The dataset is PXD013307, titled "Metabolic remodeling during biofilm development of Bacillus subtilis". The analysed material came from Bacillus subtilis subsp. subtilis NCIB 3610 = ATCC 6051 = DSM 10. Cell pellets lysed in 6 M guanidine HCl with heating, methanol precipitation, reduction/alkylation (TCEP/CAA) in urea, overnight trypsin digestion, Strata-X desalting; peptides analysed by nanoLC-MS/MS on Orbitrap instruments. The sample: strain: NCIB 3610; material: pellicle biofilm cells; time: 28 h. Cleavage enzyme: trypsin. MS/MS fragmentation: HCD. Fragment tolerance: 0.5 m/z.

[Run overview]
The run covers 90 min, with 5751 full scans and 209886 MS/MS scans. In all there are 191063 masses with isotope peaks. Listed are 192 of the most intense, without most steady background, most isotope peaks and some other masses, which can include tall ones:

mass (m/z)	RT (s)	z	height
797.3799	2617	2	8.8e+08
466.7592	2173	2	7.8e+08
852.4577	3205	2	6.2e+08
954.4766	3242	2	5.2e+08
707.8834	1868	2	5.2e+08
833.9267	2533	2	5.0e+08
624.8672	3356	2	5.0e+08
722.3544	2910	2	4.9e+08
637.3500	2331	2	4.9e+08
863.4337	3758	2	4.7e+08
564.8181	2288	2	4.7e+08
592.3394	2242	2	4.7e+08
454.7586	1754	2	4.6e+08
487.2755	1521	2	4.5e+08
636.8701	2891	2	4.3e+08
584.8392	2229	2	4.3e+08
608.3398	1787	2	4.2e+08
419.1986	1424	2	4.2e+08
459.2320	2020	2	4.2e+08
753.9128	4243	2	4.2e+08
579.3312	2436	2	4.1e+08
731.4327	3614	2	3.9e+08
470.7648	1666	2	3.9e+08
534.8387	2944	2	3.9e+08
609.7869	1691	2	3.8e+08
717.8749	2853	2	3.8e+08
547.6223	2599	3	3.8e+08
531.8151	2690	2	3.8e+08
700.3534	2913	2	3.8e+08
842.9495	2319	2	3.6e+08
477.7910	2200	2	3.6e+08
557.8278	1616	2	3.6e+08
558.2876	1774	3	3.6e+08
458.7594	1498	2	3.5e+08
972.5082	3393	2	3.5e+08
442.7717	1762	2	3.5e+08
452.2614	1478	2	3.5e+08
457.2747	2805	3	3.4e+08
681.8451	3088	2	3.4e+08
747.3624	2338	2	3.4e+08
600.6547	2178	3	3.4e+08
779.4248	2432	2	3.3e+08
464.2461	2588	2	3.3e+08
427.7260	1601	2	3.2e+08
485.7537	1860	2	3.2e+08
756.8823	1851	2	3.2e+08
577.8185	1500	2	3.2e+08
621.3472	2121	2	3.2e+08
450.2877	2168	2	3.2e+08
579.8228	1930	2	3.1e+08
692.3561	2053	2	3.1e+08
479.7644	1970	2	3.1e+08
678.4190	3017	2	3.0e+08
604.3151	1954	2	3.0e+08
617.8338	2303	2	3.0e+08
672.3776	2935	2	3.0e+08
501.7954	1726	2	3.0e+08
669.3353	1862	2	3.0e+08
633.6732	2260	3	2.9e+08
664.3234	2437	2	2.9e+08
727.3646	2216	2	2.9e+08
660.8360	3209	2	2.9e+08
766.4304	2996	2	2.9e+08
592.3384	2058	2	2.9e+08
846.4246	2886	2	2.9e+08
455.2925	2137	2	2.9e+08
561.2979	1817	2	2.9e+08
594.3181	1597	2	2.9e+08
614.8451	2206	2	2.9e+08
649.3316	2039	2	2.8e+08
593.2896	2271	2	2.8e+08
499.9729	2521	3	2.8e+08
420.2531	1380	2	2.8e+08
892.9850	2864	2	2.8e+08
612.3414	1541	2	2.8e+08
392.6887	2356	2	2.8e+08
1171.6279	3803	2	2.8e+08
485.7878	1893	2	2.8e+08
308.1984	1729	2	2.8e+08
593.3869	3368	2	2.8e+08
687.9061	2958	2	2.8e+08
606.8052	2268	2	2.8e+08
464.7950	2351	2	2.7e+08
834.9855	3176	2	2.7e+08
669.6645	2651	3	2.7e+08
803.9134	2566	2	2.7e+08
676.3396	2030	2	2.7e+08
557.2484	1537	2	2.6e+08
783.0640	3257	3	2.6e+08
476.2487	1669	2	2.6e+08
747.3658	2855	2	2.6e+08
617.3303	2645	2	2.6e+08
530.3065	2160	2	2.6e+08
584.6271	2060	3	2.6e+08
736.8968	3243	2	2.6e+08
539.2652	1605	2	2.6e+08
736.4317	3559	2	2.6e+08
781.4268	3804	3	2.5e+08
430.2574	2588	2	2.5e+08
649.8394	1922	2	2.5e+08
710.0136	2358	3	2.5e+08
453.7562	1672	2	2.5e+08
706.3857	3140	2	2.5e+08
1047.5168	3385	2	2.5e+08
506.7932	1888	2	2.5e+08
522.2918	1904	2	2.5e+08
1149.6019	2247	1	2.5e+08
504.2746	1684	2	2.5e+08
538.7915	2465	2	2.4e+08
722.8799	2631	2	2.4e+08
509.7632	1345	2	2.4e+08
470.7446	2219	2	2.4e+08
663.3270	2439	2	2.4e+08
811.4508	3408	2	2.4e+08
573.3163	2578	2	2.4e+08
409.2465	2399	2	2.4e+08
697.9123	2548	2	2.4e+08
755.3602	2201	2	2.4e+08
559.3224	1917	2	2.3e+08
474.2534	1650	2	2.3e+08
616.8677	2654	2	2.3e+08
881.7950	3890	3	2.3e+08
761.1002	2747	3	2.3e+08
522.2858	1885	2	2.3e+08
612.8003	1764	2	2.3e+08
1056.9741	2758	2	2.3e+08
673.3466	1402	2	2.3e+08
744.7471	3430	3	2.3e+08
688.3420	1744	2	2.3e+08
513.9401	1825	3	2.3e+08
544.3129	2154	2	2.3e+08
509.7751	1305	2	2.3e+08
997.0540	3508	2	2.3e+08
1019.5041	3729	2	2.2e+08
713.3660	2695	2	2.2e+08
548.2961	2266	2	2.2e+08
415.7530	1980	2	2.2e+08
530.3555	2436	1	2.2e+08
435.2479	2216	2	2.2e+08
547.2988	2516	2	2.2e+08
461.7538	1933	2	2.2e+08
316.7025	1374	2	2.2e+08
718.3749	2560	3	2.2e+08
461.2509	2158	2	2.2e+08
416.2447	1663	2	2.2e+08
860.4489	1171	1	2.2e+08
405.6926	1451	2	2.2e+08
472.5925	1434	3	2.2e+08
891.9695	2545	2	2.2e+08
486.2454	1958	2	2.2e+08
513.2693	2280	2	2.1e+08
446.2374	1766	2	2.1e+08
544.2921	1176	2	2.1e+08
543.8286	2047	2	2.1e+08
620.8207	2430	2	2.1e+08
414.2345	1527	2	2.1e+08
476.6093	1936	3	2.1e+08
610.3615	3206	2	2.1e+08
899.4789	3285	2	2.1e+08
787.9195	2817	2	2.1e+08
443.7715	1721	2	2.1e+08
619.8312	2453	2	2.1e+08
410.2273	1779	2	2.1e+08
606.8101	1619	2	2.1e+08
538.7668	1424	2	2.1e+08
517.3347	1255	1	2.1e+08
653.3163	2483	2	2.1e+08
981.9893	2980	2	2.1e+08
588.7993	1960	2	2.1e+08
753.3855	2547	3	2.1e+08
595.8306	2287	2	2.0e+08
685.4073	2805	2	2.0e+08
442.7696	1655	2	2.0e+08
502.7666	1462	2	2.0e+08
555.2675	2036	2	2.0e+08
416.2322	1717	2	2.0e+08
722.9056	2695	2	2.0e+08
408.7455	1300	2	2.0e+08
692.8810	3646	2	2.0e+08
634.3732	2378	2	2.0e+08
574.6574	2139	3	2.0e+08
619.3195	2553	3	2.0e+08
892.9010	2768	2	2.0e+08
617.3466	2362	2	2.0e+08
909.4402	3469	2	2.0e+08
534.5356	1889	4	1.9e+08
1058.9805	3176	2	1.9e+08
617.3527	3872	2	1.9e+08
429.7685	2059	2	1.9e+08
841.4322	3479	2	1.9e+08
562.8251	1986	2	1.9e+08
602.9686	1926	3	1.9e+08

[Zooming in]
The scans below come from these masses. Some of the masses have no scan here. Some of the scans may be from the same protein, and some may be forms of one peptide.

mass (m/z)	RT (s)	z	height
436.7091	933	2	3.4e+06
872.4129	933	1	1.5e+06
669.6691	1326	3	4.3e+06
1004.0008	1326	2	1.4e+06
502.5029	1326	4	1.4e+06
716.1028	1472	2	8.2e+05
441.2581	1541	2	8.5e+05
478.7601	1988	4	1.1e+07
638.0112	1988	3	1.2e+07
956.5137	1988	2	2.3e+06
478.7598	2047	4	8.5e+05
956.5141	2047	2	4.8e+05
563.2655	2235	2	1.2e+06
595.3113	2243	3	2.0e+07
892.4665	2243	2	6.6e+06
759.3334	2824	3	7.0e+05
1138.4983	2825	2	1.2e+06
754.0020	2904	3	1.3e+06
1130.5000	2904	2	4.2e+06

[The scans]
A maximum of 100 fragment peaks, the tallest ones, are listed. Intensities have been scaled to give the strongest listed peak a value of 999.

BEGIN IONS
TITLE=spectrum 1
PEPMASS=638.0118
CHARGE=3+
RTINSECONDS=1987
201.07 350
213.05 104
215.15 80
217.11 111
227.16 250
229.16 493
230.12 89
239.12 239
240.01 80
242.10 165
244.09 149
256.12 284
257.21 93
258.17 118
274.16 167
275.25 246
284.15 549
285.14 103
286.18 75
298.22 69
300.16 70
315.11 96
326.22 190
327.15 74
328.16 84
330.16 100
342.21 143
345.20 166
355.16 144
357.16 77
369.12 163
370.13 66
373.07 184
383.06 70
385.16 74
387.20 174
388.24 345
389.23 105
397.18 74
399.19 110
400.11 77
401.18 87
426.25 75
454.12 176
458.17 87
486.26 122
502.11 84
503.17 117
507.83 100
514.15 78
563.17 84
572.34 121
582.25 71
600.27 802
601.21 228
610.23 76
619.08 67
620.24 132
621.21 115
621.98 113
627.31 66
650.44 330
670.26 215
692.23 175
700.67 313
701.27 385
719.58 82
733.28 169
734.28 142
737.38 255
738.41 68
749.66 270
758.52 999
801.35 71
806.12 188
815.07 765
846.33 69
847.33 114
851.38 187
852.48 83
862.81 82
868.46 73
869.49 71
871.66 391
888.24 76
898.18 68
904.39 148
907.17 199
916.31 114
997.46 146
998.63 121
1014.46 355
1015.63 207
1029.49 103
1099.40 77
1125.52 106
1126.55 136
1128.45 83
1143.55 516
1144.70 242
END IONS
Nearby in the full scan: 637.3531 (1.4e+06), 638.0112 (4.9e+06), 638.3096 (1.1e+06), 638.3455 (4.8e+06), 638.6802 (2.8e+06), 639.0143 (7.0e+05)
Peak identities:
256.12 a3
258.17 y2-NH3
275.25 y2
284.15 b3
385.16 b8++
388.24 y3
389.23 y3 isotope
397.18 b4
426.25 y7++
486.26 y4-NH3
503.17 y4
507.83 y8++
572.34 y9++
582.25 y5-H2O
600.27 y5
601.21 y5 isotope
650.44 y11++
670.26 b7
701.27 y12++
737.38 y6
738.41 y6 isotope
758.52 y13++
815.07 y14++
851.38 y7
852.48 y7 isotope
871.66 y15++
907.17 y16++
1014.46 y8
1015.63 y8 isotope
1126.55 y9-NH3
1143.55 y9
1144.70 y9 isotope
Proposed sequence: VAIIDTGVEYNHPDLKK
Probability correct: 99%
Protein: Minor extracellular protease Vpr (vpr, P29141)

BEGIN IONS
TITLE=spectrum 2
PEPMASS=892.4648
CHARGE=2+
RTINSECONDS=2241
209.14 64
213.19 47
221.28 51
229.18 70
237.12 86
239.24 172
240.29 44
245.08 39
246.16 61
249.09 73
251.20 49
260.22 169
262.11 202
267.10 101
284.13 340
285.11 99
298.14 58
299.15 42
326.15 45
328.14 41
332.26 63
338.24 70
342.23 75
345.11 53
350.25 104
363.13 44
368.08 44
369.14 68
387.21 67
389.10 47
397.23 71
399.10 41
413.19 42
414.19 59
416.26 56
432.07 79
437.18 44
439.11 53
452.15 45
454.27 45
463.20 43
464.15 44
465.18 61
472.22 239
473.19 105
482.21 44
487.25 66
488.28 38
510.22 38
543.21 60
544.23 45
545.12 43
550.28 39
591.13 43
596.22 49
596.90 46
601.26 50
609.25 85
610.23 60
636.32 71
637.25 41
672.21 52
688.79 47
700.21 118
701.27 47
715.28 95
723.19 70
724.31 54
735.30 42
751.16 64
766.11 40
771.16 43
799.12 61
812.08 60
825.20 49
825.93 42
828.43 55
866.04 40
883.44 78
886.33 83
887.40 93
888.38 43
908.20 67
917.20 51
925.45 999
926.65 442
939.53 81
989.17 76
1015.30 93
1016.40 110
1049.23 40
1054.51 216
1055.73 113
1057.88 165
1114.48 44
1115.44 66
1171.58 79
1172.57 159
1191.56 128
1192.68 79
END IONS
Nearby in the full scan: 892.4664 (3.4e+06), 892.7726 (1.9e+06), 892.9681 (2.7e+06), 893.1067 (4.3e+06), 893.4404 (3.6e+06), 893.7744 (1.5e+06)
Against scan 1, the neutral mass is about 128.10 Da lighter. The peaks in common include that scan's b3 and b4. Shifted by that mass: scan 1's y3 to 260.22 (y2 here), y5 to 472.22 (y4 here), y6 to 609.25 (y5 here), y8 to 886.33 (y7 here), y9 to 1015.30 (y8 here).
Peak identities:
260.22 y2
267.10 b3-NH3
284.13 b3
369.14 a4
397.23 b4
472.22 y4
609.25 y5
886.33 y7
1015.30 y8
1114.48 y9
1171.58 y10
Proposed sequence: VAIIDTGVEYNHPDLK
Probability correct: 90%
Protein: Minor extracellular protease Vpr (vpr, P29141)

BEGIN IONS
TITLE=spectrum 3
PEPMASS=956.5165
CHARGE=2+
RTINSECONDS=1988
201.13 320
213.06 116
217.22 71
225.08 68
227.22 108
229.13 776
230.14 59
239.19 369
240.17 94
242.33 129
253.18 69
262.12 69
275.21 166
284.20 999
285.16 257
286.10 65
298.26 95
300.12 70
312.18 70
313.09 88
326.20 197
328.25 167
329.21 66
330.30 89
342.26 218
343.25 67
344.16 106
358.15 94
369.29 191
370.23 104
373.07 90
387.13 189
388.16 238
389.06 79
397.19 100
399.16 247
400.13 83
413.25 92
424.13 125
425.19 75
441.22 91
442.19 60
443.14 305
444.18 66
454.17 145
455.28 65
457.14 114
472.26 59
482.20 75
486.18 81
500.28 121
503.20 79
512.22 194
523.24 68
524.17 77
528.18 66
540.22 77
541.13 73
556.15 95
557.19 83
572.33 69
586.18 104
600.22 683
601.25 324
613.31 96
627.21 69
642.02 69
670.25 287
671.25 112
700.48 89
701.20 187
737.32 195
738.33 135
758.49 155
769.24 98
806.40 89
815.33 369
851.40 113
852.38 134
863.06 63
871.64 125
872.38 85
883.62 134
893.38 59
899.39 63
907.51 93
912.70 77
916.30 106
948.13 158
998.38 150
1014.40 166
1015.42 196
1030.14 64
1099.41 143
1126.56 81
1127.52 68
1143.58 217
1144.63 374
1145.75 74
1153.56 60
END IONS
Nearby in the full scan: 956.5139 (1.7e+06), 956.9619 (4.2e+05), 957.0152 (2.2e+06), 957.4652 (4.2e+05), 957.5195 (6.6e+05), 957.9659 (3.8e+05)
Same neutral mass as scan 1, at another charge and at about the same time. Recurring here: that scan's y5, y6, y7, y8, y9, y9++, y13++ and y14++.
Peak identities:
275.21 y2
284.20 b3
369.29 a4
388.16 y3
389.06 y3 isotope
397.19 b4
486.18 y4-NH3
503.20 y4
512.22 b5
572.33 y9++
600.22 y5
601.25 y5 isotope
613.31 b6
670.25 b7
671.25 b7 isotope
737.32 y6
758.49 y13++
815.33 y14++
851.40 y7
1014.40 y8
1143.58 y9
Proposed sequence: VAIIDTGVEYNHPDLKK
Probability correct: 99%
Protein: Minor extracellular protease Vpr (vpr, P29141)

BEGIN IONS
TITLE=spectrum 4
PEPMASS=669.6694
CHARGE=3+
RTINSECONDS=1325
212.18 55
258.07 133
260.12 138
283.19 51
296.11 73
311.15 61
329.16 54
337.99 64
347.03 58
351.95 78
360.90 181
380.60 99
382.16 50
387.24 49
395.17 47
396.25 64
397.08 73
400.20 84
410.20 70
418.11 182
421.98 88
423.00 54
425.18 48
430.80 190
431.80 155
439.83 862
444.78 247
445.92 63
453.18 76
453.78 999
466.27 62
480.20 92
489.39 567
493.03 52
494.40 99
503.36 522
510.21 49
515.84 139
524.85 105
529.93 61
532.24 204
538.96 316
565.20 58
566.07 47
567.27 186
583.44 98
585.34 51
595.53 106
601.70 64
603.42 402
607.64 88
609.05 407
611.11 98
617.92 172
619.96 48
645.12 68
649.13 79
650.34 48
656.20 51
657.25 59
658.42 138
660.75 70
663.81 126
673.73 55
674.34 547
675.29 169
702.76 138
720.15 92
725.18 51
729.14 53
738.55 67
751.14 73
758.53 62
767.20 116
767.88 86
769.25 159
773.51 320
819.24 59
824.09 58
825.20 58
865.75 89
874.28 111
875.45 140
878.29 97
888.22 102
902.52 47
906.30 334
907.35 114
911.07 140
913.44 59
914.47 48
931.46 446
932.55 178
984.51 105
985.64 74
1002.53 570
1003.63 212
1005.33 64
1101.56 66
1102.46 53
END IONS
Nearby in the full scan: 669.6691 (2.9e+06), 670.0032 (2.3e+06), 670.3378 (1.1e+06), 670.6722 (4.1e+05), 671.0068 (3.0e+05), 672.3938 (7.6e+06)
Peak identities:
258.07 b3
260.12 y2
400.20 y4-H2O
418.11 y4
453.78 b9++
494.40 b10-H2O++
503.36 b10++
532.24 y5
538.96 b11++
567.27 b12++
585.34 y6-H2O
603.42 y6
607.64 y19+++
611.11 b6
617.92 b13++
619.96 y13++
658.42 b14-H2O++
663.81 precursor-H2O+++
674.34 y7
675.29 y7 isotope
702.76 b15++
767.88 y16++
769.25 b8
773.51 y8
874.28 b19++ or y9
875.45 y18++
878.29 a9
888.22 b9-H2O
906.30 b9
907.35 b9 isotope
911.07 y19++
913.44 y10-H2O
931.46 y10
932.55 y10 isotope
984.51 y11-H2O
985.64 y11-H2O isotope
1002.53 y11
1003.63 y11 isotope
1005.33 b10
1101.56 y12
1102.46 y12 isotope
Proposed sequence: GEATDHGTHVAGTVAANGTIK
Probability correct: 99%
Protein: Minor extracellular protease Vpr (vpr, P29141)

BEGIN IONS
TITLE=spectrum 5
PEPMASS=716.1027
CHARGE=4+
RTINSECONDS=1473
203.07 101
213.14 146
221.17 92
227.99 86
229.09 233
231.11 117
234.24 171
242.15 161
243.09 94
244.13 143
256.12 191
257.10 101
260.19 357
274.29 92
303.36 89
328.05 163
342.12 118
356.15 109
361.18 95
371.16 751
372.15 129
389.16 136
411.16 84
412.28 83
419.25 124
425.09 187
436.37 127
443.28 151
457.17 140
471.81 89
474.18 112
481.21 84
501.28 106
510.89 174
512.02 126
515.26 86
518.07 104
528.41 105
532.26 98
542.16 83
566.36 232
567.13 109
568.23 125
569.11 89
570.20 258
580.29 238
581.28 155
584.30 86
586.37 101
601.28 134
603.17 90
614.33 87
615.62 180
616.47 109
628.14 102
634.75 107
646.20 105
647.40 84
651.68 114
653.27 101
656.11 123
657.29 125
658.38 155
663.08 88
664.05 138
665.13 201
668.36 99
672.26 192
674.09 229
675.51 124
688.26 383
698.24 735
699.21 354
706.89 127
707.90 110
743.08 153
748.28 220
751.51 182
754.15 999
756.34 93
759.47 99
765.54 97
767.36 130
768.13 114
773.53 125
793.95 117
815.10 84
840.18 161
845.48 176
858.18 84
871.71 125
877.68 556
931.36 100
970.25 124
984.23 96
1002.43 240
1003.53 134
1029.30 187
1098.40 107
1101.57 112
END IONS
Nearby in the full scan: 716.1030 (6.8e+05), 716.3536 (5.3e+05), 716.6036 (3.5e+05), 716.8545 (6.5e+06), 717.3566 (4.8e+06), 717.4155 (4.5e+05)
Peak identities:
231.11 b2
242.15 y2-H2O
260.19 y2
328.05 b3
361.18 y3
532.26 y5
603.17 y6
698.24 b7
699.21 b7 isotope
754.15 y23+++
756.34 y8-NH3
767.36 y16++
877.68 y27+++
931.36 y10
1002.43 y11
1003.53 y11 isotope
1101.57 y12
Proposed sequence: ETPTGDPRGEATDHGTHVAGTVAANGTIK selected as M+1
Probability correct: 98%
Protein: Minor extracellular protease Vpr (vpr, P29141)

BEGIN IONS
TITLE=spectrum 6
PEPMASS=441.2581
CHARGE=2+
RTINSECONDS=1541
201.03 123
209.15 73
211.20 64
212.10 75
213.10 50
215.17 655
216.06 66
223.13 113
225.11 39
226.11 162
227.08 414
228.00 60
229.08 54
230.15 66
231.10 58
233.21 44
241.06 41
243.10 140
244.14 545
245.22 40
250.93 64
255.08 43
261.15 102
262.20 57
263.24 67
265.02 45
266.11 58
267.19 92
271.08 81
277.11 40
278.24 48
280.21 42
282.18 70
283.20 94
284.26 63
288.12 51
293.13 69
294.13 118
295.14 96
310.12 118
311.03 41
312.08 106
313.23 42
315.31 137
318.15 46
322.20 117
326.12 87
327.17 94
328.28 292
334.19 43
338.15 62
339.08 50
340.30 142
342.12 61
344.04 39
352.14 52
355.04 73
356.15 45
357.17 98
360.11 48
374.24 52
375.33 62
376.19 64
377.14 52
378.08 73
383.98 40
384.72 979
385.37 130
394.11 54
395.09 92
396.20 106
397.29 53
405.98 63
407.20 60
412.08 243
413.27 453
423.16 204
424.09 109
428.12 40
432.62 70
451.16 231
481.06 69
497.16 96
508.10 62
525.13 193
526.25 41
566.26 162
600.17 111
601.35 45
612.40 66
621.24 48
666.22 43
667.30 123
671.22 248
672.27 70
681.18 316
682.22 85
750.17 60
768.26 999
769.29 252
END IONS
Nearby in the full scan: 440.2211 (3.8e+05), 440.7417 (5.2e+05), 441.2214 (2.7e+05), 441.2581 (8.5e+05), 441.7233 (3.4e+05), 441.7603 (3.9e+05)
Peak identities:
226.11 y2-H2O
244.14 y2
282.18 b3
357.17 y3
378.08 b4-H2O
384.72 y7++
396.20 b4
508.10 b5-NH3
525.13 b5
526.25 b5 isotope
600.17 y5
601.35 y5 isotope
621.24 b6-NH3
671.22 y6
672.27 y6 isotope
768.26 y7
769.29 y7 isotope
Proposed sequence: LPANEIPK
Probability correct: 95%
Protein: Minor extracellular protease Vpr (vpr, P29141)

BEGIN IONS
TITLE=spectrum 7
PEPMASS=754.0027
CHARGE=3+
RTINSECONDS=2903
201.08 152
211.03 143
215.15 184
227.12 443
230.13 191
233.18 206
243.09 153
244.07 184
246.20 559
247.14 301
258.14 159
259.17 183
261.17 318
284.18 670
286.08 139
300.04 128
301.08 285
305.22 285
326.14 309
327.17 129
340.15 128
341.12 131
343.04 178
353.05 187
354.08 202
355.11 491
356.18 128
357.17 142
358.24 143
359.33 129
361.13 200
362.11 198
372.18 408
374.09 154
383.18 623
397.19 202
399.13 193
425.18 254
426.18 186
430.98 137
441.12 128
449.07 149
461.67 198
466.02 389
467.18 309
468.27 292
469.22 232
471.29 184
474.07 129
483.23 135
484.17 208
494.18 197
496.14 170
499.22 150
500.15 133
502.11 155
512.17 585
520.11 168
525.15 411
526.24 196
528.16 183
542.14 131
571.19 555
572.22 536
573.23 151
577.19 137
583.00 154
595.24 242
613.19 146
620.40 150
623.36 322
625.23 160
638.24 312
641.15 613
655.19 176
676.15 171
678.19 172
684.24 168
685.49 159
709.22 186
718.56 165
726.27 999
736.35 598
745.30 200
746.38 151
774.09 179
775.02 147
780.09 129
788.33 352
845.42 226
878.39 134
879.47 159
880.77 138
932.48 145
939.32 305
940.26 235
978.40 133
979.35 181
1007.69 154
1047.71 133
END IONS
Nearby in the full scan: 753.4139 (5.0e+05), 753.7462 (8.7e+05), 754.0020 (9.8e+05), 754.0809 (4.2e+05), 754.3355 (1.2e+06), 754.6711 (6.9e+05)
Peak identities:
305.22 y3
449.07 b4
502.11 b5-H2O or b10-H2O++
520.11 b5
525.15 y5
620.40 y11++ or y6-H2O
638.24 y6
684.24 y13++
939.32 y8
940.26 y8 isotope
978.40 b18++
1007.69 y19++
Proposed sequence: MDDSAPYIGANDAWDLGYTGK
Probability correct: 90%
Protein: Minor extracellular protease Vpr (vpr, P29141)

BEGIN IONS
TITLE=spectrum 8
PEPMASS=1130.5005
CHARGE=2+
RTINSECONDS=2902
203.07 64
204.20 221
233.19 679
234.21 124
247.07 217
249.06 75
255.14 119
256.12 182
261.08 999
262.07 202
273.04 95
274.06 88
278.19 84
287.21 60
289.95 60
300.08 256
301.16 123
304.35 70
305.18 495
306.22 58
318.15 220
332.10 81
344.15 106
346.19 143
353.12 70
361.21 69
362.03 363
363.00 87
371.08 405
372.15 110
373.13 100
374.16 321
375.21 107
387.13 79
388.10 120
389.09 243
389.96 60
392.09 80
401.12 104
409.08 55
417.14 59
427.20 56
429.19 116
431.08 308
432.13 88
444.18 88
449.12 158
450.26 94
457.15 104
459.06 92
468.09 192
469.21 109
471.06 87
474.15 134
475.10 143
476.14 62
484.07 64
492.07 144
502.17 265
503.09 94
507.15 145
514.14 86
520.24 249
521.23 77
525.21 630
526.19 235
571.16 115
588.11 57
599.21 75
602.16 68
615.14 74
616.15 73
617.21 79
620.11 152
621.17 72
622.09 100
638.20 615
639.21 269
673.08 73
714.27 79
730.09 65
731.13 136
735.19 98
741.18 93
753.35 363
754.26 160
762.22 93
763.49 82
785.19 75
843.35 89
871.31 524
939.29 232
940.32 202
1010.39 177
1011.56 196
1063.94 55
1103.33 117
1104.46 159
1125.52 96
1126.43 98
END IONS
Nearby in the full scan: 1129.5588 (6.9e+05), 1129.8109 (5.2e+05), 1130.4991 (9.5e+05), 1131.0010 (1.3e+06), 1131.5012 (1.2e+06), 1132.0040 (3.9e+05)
Same neutral mass as scan 7, at another charge and at about the same time. The peaks in common include that scan's b4, b5, y3, y5, y6 and y8.
Peak identities:
204.20 y2
247.07 b2
287.21 y3-H2O
305.18 y3
344.15 b3-H2O
362.03 b3
363.00 b3 isotope
431.08 b4-H2O
432.13 b4-H2O isotope
449.12 b4
468.09 y4
492.07 a5
502.17 b5-H2O
503.09 b5-H2O isotope
520.24 b5
521.23 b5 isotope
525.21 y5
526.19 y5 isotope
599.21 b6-H2O
617.21 b6
638.20 y6
639.21 y6 isotope
753.35 y7
754.26 y7 isotope
762.22 b7-H2O
871.31 y16++
939.29 y8
1010.39 y9
1125.52 y10
Proposed sequence: MDDSAPYIGANDAWDLGYTGK
Probability correct: 99%
Protein: Minor extracellular protease Vpr (vpr, P29141)

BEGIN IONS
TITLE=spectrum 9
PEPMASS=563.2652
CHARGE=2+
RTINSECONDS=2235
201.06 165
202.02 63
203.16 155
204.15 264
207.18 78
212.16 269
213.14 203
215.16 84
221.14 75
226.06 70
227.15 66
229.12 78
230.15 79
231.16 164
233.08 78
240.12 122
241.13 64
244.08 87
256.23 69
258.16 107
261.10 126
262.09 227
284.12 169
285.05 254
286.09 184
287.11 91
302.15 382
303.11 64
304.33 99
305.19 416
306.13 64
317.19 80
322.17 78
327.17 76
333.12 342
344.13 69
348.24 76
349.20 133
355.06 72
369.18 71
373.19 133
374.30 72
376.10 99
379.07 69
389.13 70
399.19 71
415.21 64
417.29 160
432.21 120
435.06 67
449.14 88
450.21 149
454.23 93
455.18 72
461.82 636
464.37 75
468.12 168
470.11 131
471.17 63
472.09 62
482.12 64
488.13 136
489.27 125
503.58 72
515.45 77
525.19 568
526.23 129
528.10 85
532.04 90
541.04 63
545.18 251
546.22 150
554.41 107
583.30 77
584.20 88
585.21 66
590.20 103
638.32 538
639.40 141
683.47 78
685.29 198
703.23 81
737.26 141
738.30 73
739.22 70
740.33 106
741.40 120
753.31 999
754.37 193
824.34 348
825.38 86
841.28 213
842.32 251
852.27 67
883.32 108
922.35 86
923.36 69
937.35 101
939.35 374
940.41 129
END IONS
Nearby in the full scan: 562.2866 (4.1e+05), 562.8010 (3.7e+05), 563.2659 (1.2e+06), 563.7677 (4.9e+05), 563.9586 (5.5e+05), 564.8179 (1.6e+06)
Against scan 7, the neutral mass is about 1134.47 Da lighter. Shared peaks include that scan's y3, y5, y6 and y8.
Peak identities:
204.15 y2
305.19 y3
355.06 b3-H2O
373.19 b3
450.21 y4-H2O
468.12 y4
470.11 b4-H2O
488.13 b4
525.19 y5
526.23 y5 isotope
554.41 precursor-H2O++
638.32 y6
639.40 y6 isotope
753.31 y7
754.37 y7 isotope
922.35 b8
939.35 y8
940.41 y8 isotope
Proposed sequence: DAWDLGYTGK
Probability correct: 99%
Protein: Minor extracellular protease Vpr (vpr, P29141)

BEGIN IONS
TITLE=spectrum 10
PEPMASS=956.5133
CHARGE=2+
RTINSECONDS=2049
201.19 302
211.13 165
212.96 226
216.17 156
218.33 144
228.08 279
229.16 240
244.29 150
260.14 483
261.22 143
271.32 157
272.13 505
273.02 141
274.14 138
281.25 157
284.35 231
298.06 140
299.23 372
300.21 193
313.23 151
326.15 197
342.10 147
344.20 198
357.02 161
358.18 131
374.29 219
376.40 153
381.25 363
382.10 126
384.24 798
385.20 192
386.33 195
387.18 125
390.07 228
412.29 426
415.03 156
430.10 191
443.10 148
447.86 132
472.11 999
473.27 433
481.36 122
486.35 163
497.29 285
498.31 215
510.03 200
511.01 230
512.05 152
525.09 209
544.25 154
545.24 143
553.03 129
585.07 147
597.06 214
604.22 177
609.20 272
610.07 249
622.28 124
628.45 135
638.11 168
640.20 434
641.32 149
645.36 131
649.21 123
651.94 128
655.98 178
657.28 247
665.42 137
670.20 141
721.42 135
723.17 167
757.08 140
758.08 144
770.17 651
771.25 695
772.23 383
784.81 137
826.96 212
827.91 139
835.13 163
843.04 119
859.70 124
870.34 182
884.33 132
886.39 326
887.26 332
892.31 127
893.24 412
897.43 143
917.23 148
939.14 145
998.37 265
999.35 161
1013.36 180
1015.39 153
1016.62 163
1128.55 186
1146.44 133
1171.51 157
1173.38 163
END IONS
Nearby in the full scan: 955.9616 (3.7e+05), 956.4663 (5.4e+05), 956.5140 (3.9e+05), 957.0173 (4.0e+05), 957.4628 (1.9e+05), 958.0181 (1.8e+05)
Relative to scan 2, this peptide measures about 128.10 Da heavier. Recurring here: that scan's y2, y4, y5, y7, y8 and y10. Moved by the same mass: that scan's b3 to 412.29 (b4 here).
Peak identities:
211.13 b2-NH3
228.08 b2
260.14 y2
281.25 b3-H2O
299.23 b3
384.24 a4
412.29 b4
472.11 y4
473.27 y4 isotope
497.29 a5
609.20 y5
622.28 b6-H2O
640.20 b6
641.32 b6 isotope
723.17 y6
843.04 y15++
886.39 y7
897.43 b9
1015.39 y8
1171.51 y10
Proposed sequence: KVAIIDTGVEYNHPDLK
Probability correct: 99%
Protein: Minor extracellular protease Vpr (vpr, P29141)

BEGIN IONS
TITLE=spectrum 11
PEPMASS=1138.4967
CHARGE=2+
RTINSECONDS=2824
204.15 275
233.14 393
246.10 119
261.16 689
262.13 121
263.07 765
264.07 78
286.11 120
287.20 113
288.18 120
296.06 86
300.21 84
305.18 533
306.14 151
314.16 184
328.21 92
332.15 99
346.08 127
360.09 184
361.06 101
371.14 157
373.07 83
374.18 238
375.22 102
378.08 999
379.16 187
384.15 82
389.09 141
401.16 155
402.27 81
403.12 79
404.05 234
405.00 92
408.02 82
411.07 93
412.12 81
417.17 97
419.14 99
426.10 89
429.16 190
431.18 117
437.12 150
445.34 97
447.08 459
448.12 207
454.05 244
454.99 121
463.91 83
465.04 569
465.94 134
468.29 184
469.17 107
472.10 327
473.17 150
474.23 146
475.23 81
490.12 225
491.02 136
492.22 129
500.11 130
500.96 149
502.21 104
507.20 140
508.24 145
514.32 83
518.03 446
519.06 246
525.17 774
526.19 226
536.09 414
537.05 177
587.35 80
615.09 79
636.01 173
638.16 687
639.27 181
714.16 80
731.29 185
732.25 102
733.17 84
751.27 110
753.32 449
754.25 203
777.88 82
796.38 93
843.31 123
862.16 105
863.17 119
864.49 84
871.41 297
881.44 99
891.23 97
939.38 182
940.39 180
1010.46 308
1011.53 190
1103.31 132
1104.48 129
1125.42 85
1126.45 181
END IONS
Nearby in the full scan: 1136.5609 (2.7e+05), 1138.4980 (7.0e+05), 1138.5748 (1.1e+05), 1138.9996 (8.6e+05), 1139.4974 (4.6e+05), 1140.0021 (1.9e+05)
Relative to scan 8, the neutral mass is about 15.99 Da heavier. Shared peaks include scan 8's y3, y4, y5, y6, y7, y8, y9 and y10. Moved by the same mass: scan 8's b2 to 263.07, b3 to 378.08, b4 to 465.04, b5 to 536.09.
Peak identities:
204.15 y2
263.07 b2
305.18 y3
360.09 b3-H2O
378.08 b3
379.16 b3 isotope
437.12 a4
447.08 b4-H2O
465.04 b4
465.94 b4 isotope
468.29 y4
507.20 y5-H2O
518.03 b5-H2O
525.17 y5
526.19 y5 isotope
536.09 b5
537.05 b5 isotope
615.09 b6-H2O
638.16 y6
639.27 y6 isotope
753.32 y7
754.25 y7 isotope
796.38 b7
891.23 b8-H2O
939.38 y8
1010.46 y9
1011.53 y9 isotope
1125.42 y10
Proposed sequence: M(ox)DDSAPYIGANDAWDLGYTGK
Probability correct: 99%
Protein: Minor extracellular protease Vpr (vpr, P29141)

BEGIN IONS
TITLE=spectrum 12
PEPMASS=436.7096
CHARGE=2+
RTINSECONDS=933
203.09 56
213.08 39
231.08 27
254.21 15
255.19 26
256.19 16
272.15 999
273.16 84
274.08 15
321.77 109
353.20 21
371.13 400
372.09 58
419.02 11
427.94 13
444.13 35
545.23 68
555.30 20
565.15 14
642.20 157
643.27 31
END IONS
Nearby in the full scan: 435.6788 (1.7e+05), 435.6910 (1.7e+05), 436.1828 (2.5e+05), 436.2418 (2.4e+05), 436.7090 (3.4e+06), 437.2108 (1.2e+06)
Peak identities:
203.09 a2
213.08 b2-H2O
231.08 b2
255.19 y2-NH3
272.15 y2
321.77 y6++
444.13 y4
545.23 y5
642.20 y6
643.27 y6 isotope
Proposed sequence: ETPTGDPR
Probability correct: 99%
Protein: Minor extracellular protease Vpr (vpr, P29141)

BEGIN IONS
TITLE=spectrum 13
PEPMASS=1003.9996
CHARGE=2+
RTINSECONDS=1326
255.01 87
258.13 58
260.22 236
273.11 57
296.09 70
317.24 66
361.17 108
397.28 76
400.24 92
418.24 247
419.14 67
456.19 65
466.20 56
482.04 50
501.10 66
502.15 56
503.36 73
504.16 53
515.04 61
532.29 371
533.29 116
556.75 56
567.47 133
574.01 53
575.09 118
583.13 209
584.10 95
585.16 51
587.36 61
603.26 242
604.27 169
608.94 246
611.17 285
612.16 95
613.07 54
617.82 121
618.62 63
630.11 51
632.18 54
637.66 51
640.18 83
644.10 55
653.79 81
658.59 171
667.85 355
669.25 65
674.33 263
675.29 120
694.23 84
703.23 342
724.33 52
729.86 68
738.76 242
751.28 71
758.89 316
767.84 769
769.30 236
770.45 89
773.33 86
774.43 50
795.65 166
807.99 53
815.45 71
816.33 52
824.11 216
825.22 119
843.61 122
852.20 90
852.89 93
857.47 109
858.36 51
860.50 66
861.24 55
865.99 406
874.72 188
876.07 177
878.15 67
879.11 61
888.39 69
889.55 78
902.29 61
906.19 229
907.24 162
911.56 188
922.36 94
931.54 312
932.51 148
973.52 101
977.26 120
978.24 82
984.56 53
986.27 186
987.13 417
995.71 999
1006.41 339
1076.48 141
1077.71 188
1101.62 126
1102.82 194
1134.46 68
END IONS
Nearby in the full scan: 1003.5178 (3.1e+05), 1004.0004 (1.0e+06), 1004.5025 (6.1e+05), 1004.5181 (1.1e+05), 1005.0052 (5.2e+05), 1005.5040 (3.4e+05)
Same neutral mass as scan 4, at another charge and at about the same time. The peaks in common include that scan's y4, y5, y6, y7, y8, y10, y12 and y16++.
Peak identities:
258.13 b3
260.22 y2
361.17 y3
400.24 y4-H2O
418.24 y4
419.14 y4 isotope
456.19 b5-H2O
466.20 y10++
532.29 y5
533.29 y5 isotope
583.13 a6
603.26 y6
611.17 b6
612.16 b6 isotope
640.18 a7
674.33 y7
675.29 y7 isotope
751.28 b8-H2O
767.84 y16++
769.30 b8
770.45 b8 isotope
773.33 y8
774.43 y8 isotope
857.47 y9-NH3
858.36 y9-NH3 isotope
888.39 b9-H2O
931.54 y10
932.51 y10 isotope
984.56 y11-H2O
1076.48 b11
1101.62 y12
Proposed sequence: GEATDHGTHVAGTVAANGTIK
Probability correct: 99%
Protein: Minor extracellular protease Vpr (vpr, P29141)

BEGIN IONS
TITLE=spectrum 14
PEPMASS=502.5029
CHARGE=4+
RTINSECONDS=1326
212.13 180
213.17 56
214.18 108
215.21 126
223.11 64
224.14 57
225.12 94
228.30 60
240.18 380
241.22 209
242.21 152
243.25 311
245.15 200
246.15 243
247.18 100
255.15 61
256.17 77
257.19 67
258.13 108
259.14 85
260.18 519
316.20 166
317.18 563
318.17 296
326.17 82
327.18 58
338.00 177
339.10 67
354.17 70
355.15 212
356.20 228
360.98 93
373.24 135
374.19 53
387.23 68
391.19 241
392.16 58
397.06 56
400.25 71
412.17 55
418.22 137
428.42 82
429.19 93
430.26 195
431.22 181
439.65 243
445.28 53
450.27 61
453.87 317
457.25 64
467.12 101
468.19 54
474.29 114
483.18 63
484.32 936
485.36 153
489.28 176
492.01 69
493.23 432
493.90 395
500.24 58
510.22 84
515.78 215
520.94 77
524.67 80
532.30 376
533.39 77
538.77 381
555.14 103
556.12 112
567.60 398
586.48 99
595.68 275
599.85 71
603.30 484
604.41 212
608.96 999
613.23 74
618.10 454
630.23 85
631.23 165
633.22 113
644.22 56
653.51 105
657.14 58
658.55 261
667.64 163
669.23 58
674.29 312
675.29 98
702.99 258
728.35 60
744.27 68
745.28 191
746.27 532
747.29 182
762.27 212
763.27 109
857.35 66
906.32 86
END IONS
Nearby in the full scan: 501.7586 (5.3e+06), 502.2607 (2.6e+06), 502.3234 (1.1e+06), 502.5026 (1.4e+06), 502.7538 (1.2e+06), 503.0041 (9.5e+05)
The same neutral mass as scan 13, in a different charge state and at about the same time. Recurring here: that scan's b3, y2, y4, y5, y6 and y7.
Peak identities:
258.13 b3
260.18 y2
400.25 y4-H2O
418.22 y4
453.87 b9++
474.29 b5
532.30 y5
533.39 y5 isotope
538.77 b11++
567.60 b12++
603.30 y6
604.41 y6 isotope
608.96 b13-H2O++
618.10 b13++
674.29 y7
675.29 y7 isotope
702.99 b15++
906.32 b9
Proposed sequence: GEATDHGTHVAGTVAANGTIK
Probability correct: 98%
Protein: Minor extracellular protease Vpr (vpr, P29141)

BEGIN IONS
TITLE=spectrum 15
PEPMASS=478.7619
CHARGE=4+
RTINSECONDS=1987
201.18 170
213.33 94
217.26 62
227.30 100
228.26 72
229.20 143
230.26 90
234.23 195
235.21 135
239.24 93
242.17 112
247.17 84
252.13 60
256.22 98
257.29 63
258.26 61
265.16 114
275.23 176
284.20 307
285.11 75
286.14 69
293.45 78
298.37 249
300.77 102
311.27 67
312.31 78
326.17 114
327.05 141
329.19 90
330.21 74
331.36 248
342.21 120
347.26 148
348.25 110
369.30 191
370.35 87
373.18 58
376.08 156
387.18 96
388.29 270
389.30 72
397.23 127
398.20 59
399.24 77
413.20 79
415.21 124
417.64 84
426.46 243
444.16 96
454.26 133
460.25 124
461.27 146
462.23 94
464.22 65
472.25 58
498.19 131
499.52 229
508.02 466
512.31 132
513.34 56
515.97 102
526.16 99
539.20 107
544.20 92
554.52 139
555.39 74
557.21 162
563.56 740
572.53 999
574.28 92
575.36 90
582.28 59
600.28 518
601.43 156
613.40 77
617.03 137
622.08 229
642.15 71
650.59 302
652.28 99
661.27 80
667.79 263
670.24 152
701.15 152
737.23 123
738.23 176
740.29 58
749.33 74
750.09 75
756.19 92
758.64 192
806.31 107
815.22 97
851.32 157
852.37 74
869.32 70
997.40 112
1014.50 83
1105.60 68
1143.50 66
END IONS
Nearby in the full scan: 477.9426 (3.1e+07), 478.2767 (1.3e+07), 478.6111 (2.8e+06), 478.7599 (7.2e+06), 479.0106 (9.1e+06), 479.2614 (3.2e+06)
The same neutral mass as scan 3, at another charge and at about the same time. Recurring here: that scan's y5, y6, y7, y8, y9, y9++, y13++ and y14++.
Peak identities:
252.13 y4++
256.22 a3
275.23 y2
284.20 b3
300.77 y5++
369.30 y6++ or a4
388.29 y3
389.30 y3 isotope
397.23 b4
508.02 y8++
512.31 b5
513.34 b5 isotope
572.53 y9++
582.28 y5-H2O
600.28 y5
601.43 y5 isotope
613.40 b6
622.08 y10++
650.59 y11++
652.28 b7-H2O
670.24 b7
701.15 y12++
737.23 y6
758.64 y13++
815.22 y14++
851.32 y7
852.37 y7 isotope
1014.50 y8
1143.50 y9
Proposed sequence: VAIIDTGVEYNHPDLKK
Probability correct: 99%
Protein: Minor extracellular protease Vpr (vpr, P29141)

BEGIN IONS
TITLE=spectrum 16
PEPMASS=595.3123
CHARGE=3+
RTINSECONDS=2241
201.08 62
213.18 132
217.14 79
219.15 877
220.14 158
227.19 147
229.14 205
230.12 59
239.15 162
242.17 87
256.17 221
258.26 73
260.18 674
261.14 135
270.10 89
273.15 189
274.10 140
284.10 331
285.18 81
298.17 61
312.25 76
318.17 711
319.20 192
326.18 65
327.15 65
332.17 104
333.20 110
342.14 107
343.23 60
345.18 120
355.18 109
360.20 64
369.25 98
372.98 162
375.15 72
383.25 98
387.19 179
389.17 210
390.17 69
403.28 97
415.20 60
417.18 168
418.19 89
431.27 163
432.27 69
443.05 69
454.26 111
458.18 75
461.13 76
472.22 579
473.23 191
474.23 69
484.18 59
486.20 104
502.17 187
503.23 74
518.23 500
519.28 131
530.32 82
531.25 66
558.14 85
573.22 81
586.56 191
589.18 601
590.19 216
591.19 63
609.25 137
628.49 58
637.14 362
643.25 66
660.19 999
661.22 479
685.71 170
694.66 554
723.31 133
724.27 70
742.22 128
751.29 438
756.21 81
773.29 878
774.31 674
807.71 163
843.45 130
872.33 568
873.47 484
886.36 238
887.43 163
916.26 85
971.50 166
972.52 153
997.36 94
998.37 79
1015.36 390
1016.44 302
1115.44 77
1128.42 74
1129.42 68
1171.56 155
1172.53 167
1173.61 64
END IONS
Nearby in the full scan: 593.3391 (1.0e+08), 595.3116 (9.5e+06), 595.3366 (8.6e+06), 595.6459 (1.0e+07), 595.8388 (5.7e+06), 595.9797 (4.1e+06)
Same neutral mass as scan 2, in a different charge state and at about the same time. Shared peaks include scan 2's b3, y2, y4, y5, y7, y8 and y10.
Peak identities:
256.17 a3
260.18 y2
284.10 b3
369.25 a4
375.15 y3
472.22 y4
473.23 y4 isotope
586.56 y10++
589.18 precursor-H2O+++
609.25 y5
637.14 y11++
694.66 y12++
723.31 y6
724.27 y6 isotope
751.29 y13++
886.36 y7
887.43 y7 isotope
1015.36 y8
1016.44 y8 isotope
1171.56 y10
Proposed sequence: VAIIDTGVEYNHPDLK
Probability correct: 99%
Protein: Minor extracellular protease Vpr (vpr, P29141)

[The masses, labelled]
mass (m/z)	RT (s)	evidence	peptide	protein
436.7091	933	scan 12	ETPTGDPR	vpr
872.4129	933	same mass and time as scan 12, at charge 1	ETPTGDPR	vpr
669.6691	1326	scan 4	GEATDHGTHVAGTVAANGTIK	vpr
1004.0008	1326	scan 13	GEATDHGTHVAGTVAANGTIK	vpr
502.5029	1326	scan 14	GEATDHGTHVAGTVAANGTIK	vpr
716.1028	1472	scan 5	ETPTGDPRGEATDHGTHVAGTVAANGTIK selected as M+1	vpr
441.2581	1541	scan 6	LPANEIPK	vpr
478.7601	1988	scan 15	VAIIDTGVEYNHPDLKK	vpr
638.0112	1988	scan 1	VAIIDTGVEYNHPDLKK	vpr
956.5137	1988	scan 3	VAIIDTGVEYNHPDLKK	vpr
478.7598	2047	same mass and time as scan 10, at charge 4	KVAIIDTGVEYNHPDLK	vpr
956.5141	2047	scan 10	KVAIIDTGVEYNHPDLK	vpr
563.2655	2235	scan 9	DAWDLGYTGK	vpr
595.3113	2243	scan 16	VAIIDTGVEYNHPDLK	vpr
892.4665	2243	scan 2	VAIIDTGVEYNHPDLK	vpr
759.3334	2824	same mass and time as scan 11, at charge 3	M(ox)DDSAPYIGANDAWDLGYTGK	vpr
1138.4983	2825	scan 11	M(ox)DDSAPYIGANDAWDLGYTGK	vpr
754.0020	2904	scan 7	MDDSAPYIGANDAWDLGYTGK	vpr
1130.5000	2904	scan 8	MDDSAPYIGANDAWDLGYTGK	vpr

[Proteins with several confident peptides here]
- Scans 1, 2, 3, 4, 5, 6, 7, 8, 9, 10, 11, 12, 13, 14, 15 and 16: 9 peptides of Minor extracellular protease Vpr (vpr, P29141). These scans cover residues 117-124, 161-181, 184-201 and 220-248 of its 806 residues.